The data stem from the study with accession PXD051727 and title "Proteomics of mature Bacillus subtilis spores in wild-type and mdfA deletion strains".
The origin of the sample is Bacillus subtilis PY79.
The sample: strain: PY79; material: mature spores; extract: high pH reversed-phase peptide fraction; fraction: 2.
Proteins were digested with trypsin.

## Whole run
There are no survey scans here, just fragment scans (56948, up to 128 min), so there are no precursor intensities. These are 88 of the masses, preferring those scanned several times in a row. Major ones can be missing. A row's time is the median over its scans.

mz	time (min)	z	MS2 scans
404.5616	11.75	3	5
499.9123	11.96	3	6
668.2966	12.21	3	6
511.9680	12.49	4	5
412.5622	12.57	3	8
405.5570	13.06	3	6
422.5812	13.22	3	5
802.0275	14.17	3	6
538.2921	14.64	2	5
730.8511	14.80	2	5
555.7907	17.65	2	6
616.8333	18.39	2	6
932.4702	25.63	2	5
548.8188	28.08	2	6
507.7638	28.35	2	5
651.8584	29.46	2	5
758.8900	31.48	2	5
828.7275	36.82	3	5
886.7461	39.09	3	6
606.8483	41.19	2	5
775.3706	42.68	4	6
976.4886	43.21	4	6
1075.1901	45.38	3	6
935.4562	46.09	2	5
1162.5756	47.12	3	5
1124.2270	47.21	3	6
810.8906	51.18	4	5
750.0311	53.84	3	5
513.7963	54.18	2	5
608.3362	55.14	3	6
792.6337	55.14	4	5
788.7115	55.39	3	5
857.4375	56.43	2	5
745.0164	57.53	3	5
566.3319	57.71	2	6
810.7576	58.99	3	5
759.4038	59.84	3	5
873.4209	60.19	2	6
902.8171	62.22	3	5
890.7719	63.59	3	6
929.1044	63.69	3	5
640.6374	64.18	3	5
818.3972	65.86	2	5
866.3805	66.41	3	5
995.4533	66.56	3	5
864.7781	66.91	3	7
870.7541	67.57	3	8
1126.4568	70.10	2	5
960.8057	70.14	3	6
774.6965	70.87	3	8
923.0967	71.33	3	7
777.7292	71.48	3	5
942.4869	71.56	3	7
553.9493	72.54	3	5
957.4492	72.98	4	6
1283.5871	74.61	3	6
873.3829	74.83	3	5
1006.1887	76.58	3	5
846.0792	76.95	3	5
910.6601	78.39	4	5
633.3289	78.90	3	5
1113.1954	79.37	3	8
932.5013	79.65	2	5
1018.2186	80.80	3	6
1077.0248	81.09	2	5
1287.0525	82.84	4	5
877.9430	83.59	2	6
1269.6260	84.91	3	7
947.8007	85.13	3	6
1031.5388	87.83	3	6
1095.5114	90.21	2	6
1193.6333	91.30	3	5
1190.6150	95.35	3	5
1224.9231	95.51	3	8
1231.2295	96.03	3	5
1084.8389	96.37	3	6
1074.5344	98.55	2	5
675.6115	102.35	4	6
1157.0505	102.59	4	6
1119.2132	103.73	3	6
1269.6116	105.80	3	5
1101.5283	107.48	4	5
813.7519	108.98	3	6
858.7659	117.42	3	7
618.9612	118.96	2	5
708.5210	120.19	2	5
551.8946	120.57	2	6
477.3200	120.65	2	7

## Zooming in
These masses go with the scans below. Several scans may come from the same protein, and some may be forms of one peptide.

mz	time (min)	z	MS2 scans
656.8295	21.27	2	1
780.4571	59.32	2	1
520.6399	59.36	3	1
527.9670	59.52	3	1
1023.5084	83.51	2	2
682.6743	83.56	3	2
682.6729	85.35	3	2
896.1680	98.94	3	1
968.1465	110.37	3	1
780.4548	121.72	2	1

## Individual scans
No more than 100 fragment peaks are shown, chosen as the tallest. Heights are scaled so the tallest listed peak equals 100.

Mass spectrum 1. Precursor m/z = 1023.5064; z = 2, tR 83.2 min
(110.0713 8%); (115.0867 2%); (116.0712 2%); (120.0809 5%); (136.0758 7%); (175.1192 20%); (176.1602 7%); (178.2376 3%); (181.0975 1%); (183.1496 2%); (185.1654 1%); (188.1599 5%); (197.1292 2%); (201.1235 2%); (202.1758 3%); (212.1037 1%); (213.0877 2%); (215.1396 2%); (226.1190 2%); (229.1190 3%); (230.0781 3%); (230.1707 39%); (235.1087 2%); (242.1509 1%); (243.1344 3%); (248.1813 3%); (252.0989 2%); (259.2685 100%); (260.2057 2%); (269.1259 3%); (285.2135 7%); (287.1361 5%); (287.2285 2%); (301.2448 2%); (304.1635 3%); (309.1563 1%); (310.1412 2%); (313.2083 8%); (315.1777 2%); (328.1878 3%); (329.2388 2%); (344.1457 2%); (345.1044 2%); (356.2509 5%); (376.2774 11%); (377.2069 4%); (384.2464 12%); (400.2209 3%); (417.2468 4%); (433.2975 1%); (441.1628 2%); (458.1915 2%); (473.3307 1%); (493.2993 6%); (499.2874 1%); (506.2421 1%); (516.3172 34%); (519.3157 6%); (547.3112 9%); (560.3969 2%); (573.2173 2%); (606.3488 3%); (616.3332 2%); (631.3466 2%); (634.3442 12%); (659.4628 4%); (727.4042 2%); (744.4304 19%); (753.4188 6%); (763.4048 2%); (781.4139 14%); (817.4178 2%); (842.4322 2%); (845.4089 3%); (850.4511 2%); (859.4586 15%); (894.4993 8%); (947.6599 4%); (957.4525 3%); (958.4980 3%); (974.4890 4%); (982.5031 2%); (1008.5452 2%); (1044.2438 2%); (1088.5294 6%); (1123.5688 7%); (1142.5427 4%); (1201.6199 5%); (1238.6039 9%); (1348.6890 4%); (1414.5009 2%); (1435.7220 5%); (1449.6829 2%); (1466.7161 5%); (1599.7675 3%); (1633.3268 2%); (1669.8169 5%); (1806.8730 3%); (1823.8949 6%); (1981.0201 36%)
What each peak is: 175.1192: y1 +R, 304.1635: y2 +E, 417.2468: y3 +I, 516.3172: y4 +V, 631.3466: y5 +D, 744.4304: y6 +I, 859.4586: y7 +D, 974.4890: y8 +D, 1088.5294: y9 +N, 1201.6199: y10 +L, 1348.6890: y11 +F, 1435.7220: y12 +S, 1669.8169: y14 +AY, 377.2069: b1 +[+229.1629]-M[+15.9949], 845.4089: b5, 958.4980: b6 +L, 287.1361: y2-NH3, 400.2209: y3-NH3, 499.2874: y4-NH3, 727.4042: y6-NH3, 842.4322: y7-NH3, 957.4525: y8-NH3, 384.2464: b2-CH4SO, 547.3112: b3-CH4SO, 634.3442: b4-CH4SO, 781.4139: b5-CH4SO, 894.4993: b6-CH4SO, 1008.5452: b7-CH4SO, 1123.5688: b8-CH4SO, 1238.6039: b9-CH4SO, 1466.7161: b11-CH4SO, 817.4178: a5, 328.1878: IDV internal, 344.1457: DDI internal, 345.1044: NDD internal, 458.1915: LNDD internal, 120.0809: immonium F, 136.0758: immonium Y, 230.1707: whole tag
Possible identities: {"[+229.1629]-M[+15.9949]AYSFLNDDIDVIER": "99%"}

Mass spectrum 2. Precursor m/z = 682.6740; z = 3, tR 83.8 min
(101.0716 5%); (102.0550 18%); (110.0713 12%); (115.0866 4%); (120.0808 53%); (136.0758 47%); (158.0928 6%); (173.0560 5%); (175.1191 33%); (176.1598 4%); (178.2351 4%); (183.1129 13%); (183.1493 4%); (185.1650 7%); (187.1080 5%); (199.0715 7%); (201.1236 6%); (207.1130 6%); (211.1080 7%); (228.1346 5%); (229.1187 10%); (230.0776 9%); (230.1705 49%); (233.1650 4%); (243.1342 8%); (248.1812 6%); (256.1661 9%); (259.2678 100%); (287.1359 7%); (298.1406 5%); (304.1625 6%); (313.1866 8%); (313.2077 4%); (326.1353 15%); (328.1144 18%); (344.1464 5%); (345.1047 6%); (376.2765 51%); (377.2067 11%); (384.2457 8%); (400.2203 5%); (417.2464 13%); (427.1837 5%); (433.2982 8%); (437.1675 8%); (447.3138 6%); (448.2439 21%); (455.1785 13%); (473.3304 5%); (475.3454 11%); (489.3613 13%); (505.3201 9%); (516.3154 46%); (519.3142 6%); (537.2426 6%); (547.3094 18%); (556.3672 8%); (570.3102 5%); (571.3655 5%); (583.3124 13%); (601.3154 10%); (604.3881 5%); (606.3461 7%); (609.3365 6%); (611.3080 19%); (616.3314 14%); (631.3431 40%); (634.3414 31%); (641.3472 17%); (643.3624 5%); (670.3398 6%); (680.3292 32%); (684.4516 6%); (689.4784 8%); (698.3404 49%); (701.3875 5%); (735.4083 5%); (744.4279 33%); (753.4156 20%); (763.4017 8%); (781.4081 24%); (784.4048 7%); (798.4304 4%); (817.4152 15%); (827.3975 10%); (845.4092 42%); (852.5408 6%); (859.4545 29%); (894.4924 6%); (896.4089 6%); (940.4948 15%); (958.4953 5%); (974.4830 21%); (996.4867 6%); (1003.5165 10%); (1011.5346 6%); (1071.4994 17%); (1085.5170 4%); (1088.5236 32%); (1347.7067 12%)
The same neutral mass as scan 1, in a different charge state. The peaks in common include scan 1's y2, y3, y4, y5, y6, y7, y8 and y9.
What each peak is: 175.1191: y1 +R, 304.1625: y2 +E, 417.2464: y3 +I, 516.3154: y4 +V, 631.3431: y5 +D, 744.4279: y6 +I, 859.4545: y7 +D, 974.4830: y8 +D, 1088.5236: y9 +N, 377.2067: b1 +[+229.1629]-M[+15.9949], 448.2439: b2 +A, 611.3080: b3 +Y, 698.3404: b4 +S, 845.4092: b5 +F, 958.4953: b6 +L, 158.0928: y1-NH3, 287.1359: y2-NH3, 400.2203: y3-NH3, 1071.4994: y9-NH3, 384.2457: b2-CH4SO, 547.3094: b3-CH4SO, 634.3414: b4-CH4SO, 680.3292: b4-H2O, 781.4081: b5-CH4SO, 827.3975: b5-H2O, 894.4924: b6-CH4SO, 583.3124: a3, 817.4152: a5, 201.1236: DI-CO internal, 228.1346: LN internal, 229.1187: DI internal, 230.0776: ND internal, 243.1342: IE internal, 344.1464: DDI internal, 345.1047: NDD internal, 102.0550: immonium E, 120.0808: immonium F, 136.0758: immonium Y, 230.1705: whole tag
Possible identities: {"[+229.1629]-M[+15.9949]AYSFLNDDIDVIER": "99%"}

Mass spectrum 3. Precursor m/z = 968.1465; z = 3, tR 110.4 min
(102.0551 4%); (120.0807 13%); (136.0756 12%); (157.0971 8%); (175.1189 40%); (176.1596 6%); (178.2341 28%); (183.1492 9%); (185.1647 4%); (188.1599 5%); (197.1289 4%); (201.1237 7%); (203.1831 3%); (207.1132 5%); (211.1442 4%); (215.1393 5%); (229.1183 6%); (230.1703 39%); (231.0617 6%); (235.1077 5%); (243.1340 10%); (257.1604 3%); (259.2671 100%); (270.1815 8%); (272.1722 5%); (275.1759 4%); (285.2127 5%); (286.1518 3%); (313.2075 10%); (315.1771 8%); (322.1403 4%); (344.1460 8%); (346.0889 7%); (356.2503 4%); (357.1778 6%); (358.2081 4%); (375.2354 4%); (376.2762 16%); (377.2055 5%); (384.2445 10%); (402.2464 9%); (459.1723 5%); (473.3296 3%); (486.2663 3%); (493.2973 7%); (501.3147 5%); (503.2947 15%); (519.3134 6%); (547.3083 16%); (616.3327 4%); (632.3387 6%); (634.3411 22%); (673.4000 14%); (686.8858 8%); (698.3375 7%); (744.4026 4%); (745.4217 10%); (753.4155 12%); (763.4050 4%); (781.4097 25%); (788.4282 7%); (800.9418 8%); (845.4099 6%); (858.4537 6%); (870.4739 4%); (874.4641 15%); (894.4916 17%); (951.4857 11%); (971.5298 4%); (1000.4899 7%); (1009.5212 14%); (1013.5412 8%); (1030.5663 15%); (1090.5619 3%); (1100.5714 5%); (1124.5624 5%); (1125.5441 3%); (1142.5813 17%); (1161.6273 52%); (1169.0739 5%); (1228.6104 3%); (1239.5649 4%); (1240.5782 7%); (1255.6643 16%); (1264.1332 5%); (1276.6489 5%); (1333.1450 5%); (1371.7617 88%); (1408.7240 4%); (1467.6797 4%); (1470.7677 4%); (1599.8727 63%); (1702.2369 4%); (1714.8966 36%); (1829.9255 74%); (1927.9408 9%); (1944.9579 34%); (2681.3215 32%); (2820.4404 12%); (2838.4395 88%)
Compared with scan 2, this peptide measures about 856.42 Da heavier. Shared peaks include that scan's b1, b4, b5 and y1. Moved by the same mass: that scan's y9 to 1944.9579 (y16 here).
What each peak is: 175.1189: y1 +R, 375.2354: y3 +TV, 503.2947: y4 +Q, 632.3387: y5 +E, 745.4217: y6 +L, 874.4641: y7 +E, 1030.5663: y8 +R, 1371.7617: y11 +VIE, 1599.8727: y13 +ID, 1714.8966: y14 +D, 1829.9255: y15 +D, 1944.9579: y16 +N[+0.9840], 377.2055: b1 +[+229.1629]-M[+15.9949], 698.3375: b4 +AYS, 845.4099: b5 +F, 257.1604: y2-NH3, 358.2081: y3-NH3, 486.2663: y4-NH3, 1013.5412: y8-NH3, 1142.5813: y9-NH3, 1255.6643: y10-NH3, 1927.9408: y16-NH3, 384.2445: b2-CH4SO, 547.3083: b3-CH4SO, 634.3411: b4-CH4SO, 781.4097: b5-CH4SO, 894.4916: b6-CH4SO, 1009.5212: b7-CH4SO, 1467.6797: b11-CH4SO, 322.1403: AYS internal, 344.1460: LN[+0.9840]D internal, 346.0889: N[+0.9840]DD internal, 459.1723: LN[+0.9840]DD internal, 102.0551: immonium E, 120.0807: immonium F, 136.0756: immonium Y, 230.1703: whole tag
Possible identities: {"[+229.1629]-M[+15.9949]AYSFLN[+0.9840]DDIDVIERELEQTVR": "90%"}

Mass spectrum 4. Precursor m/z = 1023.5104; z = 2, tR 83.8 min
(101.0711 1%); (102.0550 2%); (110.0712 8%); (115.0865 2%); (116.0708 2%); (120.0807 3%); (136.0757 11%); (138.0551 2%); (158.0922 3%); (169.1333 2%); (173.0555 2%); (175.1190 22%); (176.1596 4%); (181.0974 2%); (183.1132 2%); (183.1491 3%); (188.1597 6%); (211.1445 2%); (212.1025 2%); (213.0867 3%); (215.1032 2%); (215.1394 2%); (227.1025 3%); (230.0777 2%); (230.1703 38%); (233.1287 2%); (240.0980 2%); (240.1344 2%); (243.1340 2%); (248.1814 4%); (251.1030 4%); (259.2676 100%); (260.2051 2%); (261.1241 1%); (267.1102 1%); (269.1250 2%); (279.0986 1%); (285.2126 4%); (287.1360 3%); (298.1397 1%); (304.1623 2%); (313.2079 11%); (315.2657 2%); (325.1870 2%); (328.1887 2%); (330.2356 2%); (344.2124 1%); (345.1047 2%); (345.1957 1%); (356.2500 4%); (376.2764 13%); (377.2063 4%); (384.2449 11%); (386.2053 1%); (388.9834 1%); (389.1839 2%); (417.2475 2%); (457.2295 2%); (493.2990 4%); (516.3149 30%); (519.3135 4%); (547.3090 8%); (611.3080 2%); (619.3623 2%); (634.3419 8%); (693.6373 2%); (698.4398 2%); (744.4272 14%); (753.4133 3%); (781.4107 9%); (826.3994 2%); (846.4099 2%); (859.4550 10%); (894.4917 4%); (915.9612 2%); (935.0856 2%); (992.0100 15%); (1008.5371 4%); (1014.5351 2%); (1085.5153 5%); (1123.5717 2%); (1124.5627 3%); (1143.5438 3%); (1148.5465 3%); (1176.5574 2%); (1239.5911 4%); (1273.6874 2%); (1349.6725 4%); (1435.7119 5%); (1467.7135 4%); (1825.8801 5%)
Same neutral mass as scan 2, at another charge and at about the same time. The peaks in common include scan 2's b1, b3, y1, y2, y3, y4, y6 and y7.
What each peak is: 175.1190: y1 +R, 304.1623: y2 +E, 417.2475: y3 +I, 516.3149: y4 +V, 744.4272: y6 +ID, 859.4550: y7 +D, 1435.7119: y12, 377.2063: b1 +[+229.1629]-M[+15.9949], 611.3080: b3 +AY, 158.0922: y1-NH3, 287.1360: y2-NH3, 826.3994: y14-H2O^2, 384.2449: b2-CH4SO, 547.3090: b3-CH4SO, 634.3419: b4-CH4SO, 781.4107: b5-CH4SO, 894.4917: b6-CH4SO, 1008.5371: b7-CH4SO, 1123.5717: b8-CH4SO, 328.1887: IDV internal, 345.1047: NDD internal, 457.2295: DVIE internal, 102.0550: immonium E, 120.0807: immonium F, 136.0757: immonium Y, 230.1703: whole tag
Possible identities: {"[+229.1629]-M[+15.9949]AYSFLNDDIDVIER": "99%"}

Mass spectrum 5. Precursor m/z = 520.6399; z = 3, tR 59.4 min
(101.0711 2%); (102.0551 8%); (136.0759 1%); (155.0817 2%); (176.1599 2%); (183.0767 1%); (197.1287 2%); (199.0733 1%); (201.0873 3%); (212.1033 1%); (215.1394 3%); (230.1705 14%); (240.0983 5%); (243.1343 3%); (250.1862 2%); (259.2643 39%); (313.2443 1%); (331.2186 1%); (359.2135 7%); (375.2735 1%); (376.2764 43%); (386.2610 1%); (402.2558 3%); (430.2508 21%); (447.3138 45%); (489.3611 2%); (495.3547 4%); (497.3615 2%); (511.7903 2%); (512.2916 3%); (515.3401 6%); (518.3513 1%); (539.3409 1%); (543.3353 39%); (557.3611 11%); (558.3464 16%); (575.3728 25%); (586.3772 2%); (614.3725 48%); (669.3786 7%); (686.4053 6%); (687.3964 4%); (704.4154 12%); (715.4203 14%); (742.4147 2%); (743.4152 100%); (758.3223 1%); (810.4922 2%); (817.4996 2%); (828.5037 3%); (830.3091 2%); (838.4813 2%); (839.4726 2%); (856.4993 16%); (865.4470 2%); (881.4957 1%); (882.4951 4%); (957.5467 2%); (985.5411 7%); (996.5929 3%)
What each peak is: 376.2764: y1 +K[+229.1629], 447.3138: y2 +A, 575.3728: y3 +Q, 704.4154: y4 +E, 817.4996: y5 +L, 359.2135: b1 +[+229.1629]-E, 430.2508: b2 +A, 543.3353: b3 +I, 614.3725: b4 +A, 743.4152: b5 +E, 856.4993: b6 +L, 985.5411: b7 +E, 557.3611: y3-H2O, 558.3464: y3-NH3, 686.4053: y4-H2O, 838.4813: b6-H2O, 331.2186: a1, 402.2558: a2, 515.3401: a3, 586.3772: a4, 715.4203: a5, 828.5037: a6, 957.5467: a7, 183.0767: AE-H2O internal, 201.0873: AE internal, 215.1394: EL-CO internal, 243.1343: EL internal, 101.0711: immonium Q, 102.0551: immonium E, 230.1705: whole tag
Possible identities: {"[+229.1629]-EAIAELEQAK[+229.1629]": "99%"}

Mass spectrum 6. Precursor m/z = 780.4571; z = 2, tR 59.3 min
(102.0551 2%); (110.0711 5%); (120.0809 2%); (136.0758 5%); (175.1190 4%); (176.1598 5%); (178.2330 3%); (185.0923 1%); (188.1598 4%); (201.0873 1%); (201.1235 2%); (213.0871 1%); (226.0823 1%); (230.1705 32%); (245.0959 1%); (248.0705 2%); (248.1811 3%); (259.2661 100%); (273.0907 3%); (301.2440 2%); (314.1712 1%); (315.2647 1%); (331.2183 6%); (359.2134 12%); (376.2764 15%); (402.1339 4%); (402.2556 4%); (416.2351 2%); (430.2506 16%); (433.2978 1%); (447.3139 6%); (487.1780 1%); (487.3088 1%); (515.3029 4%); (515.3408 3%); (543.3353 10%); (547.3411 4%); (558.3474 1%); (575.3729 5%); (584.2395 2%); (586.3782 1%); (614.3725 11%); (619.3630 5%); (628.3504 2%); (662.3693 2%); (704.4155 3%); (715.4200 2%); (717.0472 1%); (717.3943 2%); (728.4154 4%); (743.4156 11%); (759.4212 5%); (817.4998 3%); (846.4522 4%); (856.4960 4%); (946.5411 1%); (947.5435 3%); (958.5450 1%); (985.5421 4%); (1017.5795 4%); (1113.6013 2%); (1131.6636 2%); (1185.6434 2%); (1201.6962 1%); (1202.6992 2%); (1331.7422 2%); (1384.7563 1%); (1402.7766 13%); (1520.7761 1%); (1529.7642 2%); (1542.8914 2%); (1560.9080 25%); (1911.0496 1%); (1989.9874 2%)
Same neutral mass as scan 5, at another charge and at about the same time. The peaks in common include scan 5's b5, b6, b7, y1, y2, y3, y4 and y5.
What each peak is: 376.2764: y1 +K[+229.1629], 447.3139: y2 +A, 575.3729: y3 +Q, 704.4155: y4 +E, 817.4998: y5 +L, 946.5411: y6 +E, 1017.5795: y7 +A, 1201.6962: y9 +AI, 359.2134: b1 +[+229.1629]-E, 430.2506: b2 +A, 543.3353: b3 +I, 614.3725: b4 +A, 743.4156: b5 +E, 856.4960: b6 +L, 985.5421: b7 +E, 1113.6013: b8 +Q, 558.3474: y3-NH3, 331.2183: a1, 402.2556: a2, 515.3408: a3, 586.3782: a4, 715.4200: a5, 314.1712: IAE internal, 102.0551: immonium E, 230.1705: whole tag, 1202.6992: y9 M+1
Possible identities: {"[+229.1629]-EAIAELEQAK[+229.1629]": "99%"}

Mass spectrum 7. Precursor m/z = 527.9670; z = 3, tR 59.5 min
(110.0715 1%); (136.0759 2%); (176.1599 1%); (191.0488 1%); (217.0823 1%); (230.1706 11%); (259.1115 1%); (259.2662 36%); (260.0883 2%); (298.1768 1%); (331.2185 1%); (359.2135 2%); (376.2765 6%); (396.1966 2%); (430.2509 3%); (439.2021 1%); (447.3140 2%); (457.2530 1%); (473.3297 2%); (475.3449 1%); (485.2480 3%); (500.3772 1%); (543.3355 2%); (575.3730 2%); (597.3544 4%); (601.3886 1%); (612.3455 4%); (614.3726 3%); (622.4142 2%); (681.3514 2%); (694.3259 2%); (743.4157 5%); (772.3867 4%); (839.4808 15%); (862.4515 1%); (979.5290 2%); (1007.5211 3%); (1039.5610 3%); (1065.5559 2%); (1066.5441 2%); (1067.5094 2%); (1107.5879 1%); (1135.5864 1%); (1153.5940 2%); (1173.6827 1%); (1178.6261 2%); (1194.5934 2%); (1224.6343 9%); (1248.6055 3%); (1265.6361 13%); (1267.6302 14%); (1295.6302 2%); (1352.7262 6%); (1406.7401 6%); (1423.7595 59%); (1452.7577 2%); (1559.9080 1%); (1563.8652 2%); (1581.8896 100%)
What each peak is: 376.2765: y1 +K[+229.1629], 447.3140: y2 +A, 575.3730: y3 +Q, 839.4808: y5 +LE[+21.9819], 1039.5610: y7 +AE, 612.3455: y9^2 +AI, 359.2135: b1 +[+229.1629]-E, 430.2509: b2 +A, 543.3355: b3 +I, 614.3726: b4 +A, 743.4157: b5 +E, 1007.5211: b7 +LE[+21.9819], 1135.5864: b8 +Q, 331.2185: a1, 979.5290: a7, 1107.5879: a8, 1581.8896: prec, 230.1706: whole tag
Possible identities: {"[+229.1629]-EAIAELEQAK[+229.1629] + a sodium ion in place of a proton (+21.982 Da) (site open)": "40%"}

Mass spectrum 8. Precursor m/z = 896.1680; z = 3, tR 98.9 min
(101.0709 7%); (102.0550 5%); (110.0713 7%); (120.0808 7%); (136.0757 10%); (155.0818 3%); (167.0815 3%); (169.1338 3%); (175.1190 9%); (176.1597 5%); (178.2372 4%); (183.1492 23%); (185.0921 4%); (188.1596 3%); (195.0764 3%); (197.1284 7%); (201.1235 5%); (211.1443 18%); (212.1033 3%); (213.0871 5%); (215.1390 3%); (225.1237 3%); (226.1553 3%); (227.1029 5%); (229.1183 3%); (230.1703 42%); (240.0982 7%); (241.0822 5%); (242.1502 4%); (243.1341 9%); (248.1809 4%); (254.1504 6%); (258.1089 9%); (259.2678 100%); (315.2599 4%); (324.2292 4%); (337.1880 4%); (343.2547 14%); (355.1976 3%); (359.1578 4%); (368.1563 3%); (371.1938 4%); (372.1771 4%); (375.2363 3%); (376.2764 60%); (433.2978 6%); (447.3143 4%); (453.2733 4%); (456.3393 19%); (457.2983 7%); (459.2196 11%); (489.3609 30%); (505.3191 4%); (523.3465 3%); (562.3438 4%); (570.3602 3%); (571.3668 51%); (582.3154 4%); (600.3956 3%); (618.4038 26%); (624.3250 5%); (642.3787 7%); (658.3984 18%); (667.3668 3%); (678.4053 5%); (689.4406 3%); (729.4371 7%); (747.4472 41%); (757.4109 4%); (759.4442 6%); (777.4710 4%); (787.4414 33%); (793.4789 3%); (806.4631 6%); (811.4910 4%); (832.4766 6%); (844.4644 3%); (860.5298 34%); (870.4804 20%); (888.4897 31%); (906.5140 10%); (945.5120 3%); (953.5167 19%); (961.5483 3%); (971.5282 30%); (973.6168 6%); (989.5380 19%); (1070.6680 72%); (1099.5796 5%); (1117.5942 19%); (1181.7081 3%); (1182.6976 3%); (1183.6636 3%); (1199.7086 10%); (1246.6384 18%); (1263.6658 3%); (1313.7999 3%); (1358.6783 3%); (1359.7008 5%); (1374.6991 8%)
What each peak is: 376.2764: y1 +K[+229.1629], 489.3609: y2 +I, 618.4038: y3 +E, 747.4472: y4 +E, 860.5298: y5 +I, 973.6168: y6 +I, 1070.6680: y7 +P, 1199.7086: y8 +E, 343.2547: b1 +[+229.1629]-L, 456.3393: b2 +I, 571.3668: b3 +N[+0.9840], 658.3984: b4 +S, 787.4414: b5 +E, 888.4897: b6 +T, 989.5380: b7 +T, 1117.5942: b8 +Q, 1246.6384: b9 +E, 1374.6991: b10 +Q, 600.3956: y3-H2O, 729.4371: y4-H2O, 1181.7081: y8-H2O, 870.4804: b6-H2O, 971.5282: b7-H2O, 1099.5796: b8-H2O, 315.2599: a1, 759.4442: a5, 961.5483: a7, 183.1492: PI-CO internal, 201.1235: IN[+0.9840]-CO internal, 211.1443: PI internal, 215.1390: LE-CO internal, 225.1237: LE-H2O internal, 227.1029: EP internal, 229.1183: IN[+0.9840] internal, 240.0982: QE-H2O internal, 242.1502: QL internal, 243.1341: LE internal, 258.1089: QE internal, 324.2292: PII internal, 359.1578: TQE internal, 371.1938: EQL internal, 372.1771: IEE internal, 453.2733: LEPI internal, 582.3154: PIIEE internal, 101.0709: immonium Q, 102.0550: immonium E, 230.1703: whole tag
Possible identities: {"[+229.1629]-LIN[+0.9840]SETTQEQLEPIIEEIK[+229.1629]": "99%"}

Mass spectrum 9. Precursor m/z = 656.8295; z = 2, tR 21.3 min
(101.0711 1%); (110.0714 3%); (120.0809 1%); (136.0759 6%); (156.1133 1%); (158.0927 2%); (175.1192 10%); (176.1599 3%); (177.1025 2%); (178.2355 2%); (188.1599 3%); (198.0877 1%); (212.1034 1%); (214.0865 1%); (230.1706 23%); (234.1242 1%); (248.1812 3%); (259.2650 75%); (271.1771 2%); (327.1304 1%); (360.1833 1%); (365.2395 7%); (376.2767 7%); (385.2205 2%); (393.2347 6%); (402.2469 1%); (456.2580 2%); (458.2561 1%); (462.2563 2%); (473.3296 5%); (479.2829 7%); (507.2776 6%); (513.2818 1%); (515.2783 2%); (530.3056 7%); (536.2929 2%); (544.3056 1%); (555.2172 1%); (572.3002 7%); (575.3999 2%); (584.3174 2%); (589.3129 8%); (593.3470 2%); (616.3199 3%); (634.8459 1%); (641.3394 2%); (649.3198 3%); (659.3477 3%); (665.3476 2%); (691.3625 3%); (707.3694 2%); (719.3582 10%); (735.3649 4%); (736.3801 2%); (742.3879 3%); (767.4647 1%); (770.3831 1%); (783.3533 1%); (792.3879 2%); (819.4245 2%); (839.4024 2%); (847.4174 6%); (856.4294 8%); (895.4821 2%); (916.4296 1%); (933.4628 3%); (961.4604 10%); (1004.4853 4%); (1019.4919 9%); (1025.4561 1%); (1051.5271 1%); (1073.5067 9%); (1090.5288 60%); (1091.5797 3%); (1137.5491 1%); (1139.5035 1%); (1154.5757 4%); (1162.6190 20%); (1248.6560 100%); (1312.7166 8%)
What each peak is: 175.1192: y1 +R, 402.2469: y3 +NL, 530.3056: y4 +Q, 659.3477: y5 +E, 393.2347: b1 +[+229.1629]-Y, 507.2776: b2 +N, 783.3533: b4 +M[+15.9949]E, 1025.4561: b6 +QN, 158.0927: y1-NH3, 271.1771: y2-NH3, 385.2205: y3-NH3, 513.2818: y4-NH3, 641.3394: y5-H2O, 742.3879: y6-CH4SO, 856.4294: y7-CH4SO, 719.3582: b4-CH4SO, 847.4174: b5-CH4SO, 961.4604: b6-CH4SO, 365.2395: a1, 479.2829: a2, 101.0711: immonium Q, 136.0759: immonium Y, 230.1706: whole tag
Possible identities: {"[+229.1629]-YNM[+15.9949]EQNLR": "90%"}

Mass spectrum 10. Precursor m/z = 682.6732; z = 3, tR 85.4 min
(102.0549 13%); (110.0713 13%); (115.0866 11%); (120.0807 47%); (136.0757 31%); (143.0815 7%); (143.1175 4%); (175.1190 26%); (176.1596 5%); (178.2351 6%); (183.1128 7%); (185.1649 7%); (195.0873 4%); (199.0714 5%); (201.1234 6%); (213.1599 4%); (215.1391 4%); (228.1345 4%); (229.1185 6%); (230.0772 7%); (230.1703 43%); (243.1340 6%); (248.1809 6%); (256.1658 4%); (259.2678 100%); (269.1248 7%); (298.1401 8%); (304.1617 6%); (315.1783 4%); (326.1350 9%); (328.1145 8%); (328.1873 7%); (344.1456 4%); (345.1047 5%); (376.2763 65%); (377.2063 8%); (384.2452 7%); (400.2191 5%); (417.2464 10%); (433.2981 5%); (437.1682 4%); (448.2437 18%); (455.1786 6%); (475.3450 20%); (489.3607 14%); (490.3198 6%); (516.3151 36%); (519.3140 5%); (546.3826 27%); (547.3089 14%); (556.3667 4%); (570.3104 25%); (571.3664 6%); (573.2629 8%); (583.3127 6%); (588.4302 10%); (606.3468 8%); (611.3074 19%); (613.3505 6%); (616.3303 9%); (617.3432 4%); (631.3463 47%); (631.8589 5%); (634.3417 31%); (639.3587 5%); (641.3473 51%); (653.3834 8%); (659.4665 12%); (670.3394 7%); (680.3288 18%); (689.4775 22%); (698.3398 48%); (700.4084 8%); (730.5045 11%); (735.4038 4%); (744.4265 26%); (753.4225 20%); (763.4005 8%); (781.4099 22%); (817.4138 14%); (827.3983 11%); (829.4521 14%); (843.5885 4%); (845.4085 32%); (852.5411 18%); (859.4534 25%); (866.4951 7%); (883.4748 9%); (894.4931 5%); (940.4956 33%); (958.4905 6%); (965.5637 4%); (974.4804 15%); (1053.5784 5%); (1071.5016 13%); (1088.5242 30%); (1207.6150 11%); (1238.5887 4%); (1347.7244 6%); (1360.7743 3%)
The same neutral mass as scan 1, in a different charge state, but 2 min later. The peaks in common include that scan's y2, y3, y4, y5, y6, y7, y8 and y9.
What each peak is: 175.1190: y1 +R, 304.1617: y2 +E, 417.2464: y3 +I, 516.3151: y4 +V, 631.3463: y5 +D, 744.4265: y6 +I, 859.4534: y7 +D, 974.4804: y8 +D, 1088.5242: y9 +N, 377.2063: b1 +[+229.1629]-M[+15.9949], 448.2437: b2 +A, 611.3074: b3 +Y, 698.3398: b4 +S, 845.4085: b5 +F, 958.4905: b6 +L, 400.2191: y3-NH3, 1071.5016: y9-NH3, 384.2452: b2-CH4SO, 547.3089: b3-CH4SO, 634.3417: b4-CH4SO, 680.3288: b4-H2O, 781.4099: b5-CH4SO, 827.3983: b5-H2O, 894.4931: b6-CH4SO, 1238.5887: b9-CH4SO, 583.3127: a3, 817.4138: a5, 328.1873: IDV internal, 344.1456: DDI internal, 345.1047: NDD internal, 102.0549: immonium E, 120.0807: immonium F, 136.0757: immonium Y, 230.1703: whole tag
Possible identities: {"[+229.1629]-M[+15.9949]AYSFLNDDIDVIER": "99%"}

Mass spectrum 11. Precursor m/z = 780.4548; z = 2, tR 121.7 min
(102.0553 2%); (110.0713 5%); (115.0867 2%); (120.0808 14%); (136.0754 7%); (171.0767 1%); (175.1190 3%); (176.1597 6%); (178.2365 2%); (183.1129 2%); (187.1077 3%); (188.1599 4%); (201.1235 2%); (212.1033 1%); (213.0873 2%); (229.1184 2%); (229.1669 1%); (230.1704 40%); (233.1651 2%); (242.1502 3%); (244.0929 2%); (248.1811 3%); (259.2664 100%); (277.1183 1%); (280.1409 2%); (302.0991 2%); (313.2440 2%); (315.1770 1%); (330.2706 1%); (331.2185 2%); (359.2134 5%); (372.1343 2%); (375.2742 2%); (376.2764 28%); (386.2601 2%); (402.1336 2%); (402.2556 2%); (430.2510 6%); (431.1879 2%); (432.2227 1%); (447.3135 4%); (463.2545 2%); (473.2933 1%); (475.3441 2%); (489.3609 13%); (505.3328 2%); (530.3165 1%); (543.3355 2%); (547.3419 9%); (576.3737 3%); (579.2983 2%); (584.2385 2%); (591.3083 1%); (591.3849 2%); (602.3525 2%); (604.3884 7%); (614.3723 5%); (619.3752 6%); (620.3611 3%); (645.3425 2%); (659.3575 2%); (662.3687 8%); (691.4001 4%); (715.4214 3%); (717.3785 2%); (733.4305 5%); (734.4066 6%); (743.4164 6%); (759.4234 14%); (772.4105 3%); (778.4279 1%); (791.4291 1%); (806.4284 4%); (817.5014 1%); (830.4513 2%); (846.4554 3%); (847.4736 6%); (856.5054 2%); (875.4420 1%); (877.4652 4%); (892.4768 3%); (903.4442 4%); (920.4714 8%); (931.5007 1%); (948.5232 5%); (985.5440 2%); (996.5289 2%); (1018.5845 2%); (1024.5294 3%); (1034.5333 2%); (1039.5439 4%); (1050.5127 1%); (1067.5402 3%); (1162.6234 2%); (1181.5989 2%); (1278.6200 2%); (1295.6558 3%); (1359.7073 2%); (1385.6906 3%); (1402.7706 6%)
Same neutral mass as scan 5, in a different charge state, but 62 min later. Recurring here: that scan's b3, b4, b5, b6, b7, y1, y2 and y5.
What each peak is: 376.2764: y1 +K[+229.1629], 447.3135: y2 +A, 817.5014: y5 +LEQ, 359.2134: b1 +[+229.1629]-E, 430.2510: b2 +A, 543.3355: b3 +I, 614.3723: b4 +A, 743.4164: b5 +E, 856.5054: b6 +L, 985.5440: b7 +E, 331.2185: a1, 402.2556: a2, 715.4214: a5, 102.0553: immonium E, 230.1704: whole tag
Possible identities: {"[+229.1629]-EAIAELEQAK[+229.1629]": "90%"}

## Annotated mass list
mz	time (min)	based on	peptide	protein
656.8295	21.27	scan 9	[+229.1629]-YNM[+15.9949]EQNLR	hepT
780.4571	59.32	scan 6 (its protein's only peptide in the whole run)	[+229.1629]-EAIAELEQAK[+229.1629]	rplI (rests on one peptide)
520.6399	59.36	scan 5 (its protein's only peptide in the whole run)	[+229.1629]-EAIAELEQAK[+229.1629]	rplI (rests on one peptide)
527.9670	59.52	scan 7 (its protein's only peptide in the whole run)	[+229.1629]-EAIAELEQAK[+229.1629], carrying a sodium ion in place of a proton (+21.982 Da) at an undetermined site (only a guess)	rplI, if the peptide is right (rests on one peptide)
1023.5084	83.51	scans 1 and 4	[+229.1629]-M[+15.9949]AYSFLNDDIDVIER	hepT
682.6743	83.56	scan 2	[+229.1629]-M[+15.9949]AYSFLNDDIDVIER	hepT
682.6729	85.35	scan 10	[+229.1629]-M[+15.9949]AYSFLNDDIDVIER	hepT
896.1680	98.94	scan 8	[+229.1629]-LIN[+0.9840]SETTQEQLEPIIEEIK[+229.1629]	hepT
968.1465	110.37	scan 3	[+229.1629]-M[+15.9949]AYSFLN[+0.9840]DDIDVIERELEQTVR	hepT
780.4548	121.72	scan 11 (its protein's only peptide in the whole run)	[+229.1629]-EAIAELEQAK[+229.1629]	rplI (rests on one peptide)

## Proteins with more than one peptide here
- Scans 1, 2, 3, 4, 8, 9 and 10: 4 peptides of Heptaprenyl diphosphate synthase component 2 (hepT, P31114). These scans cover residues 33-54, 182-189 and 283-301 of its 348 residues.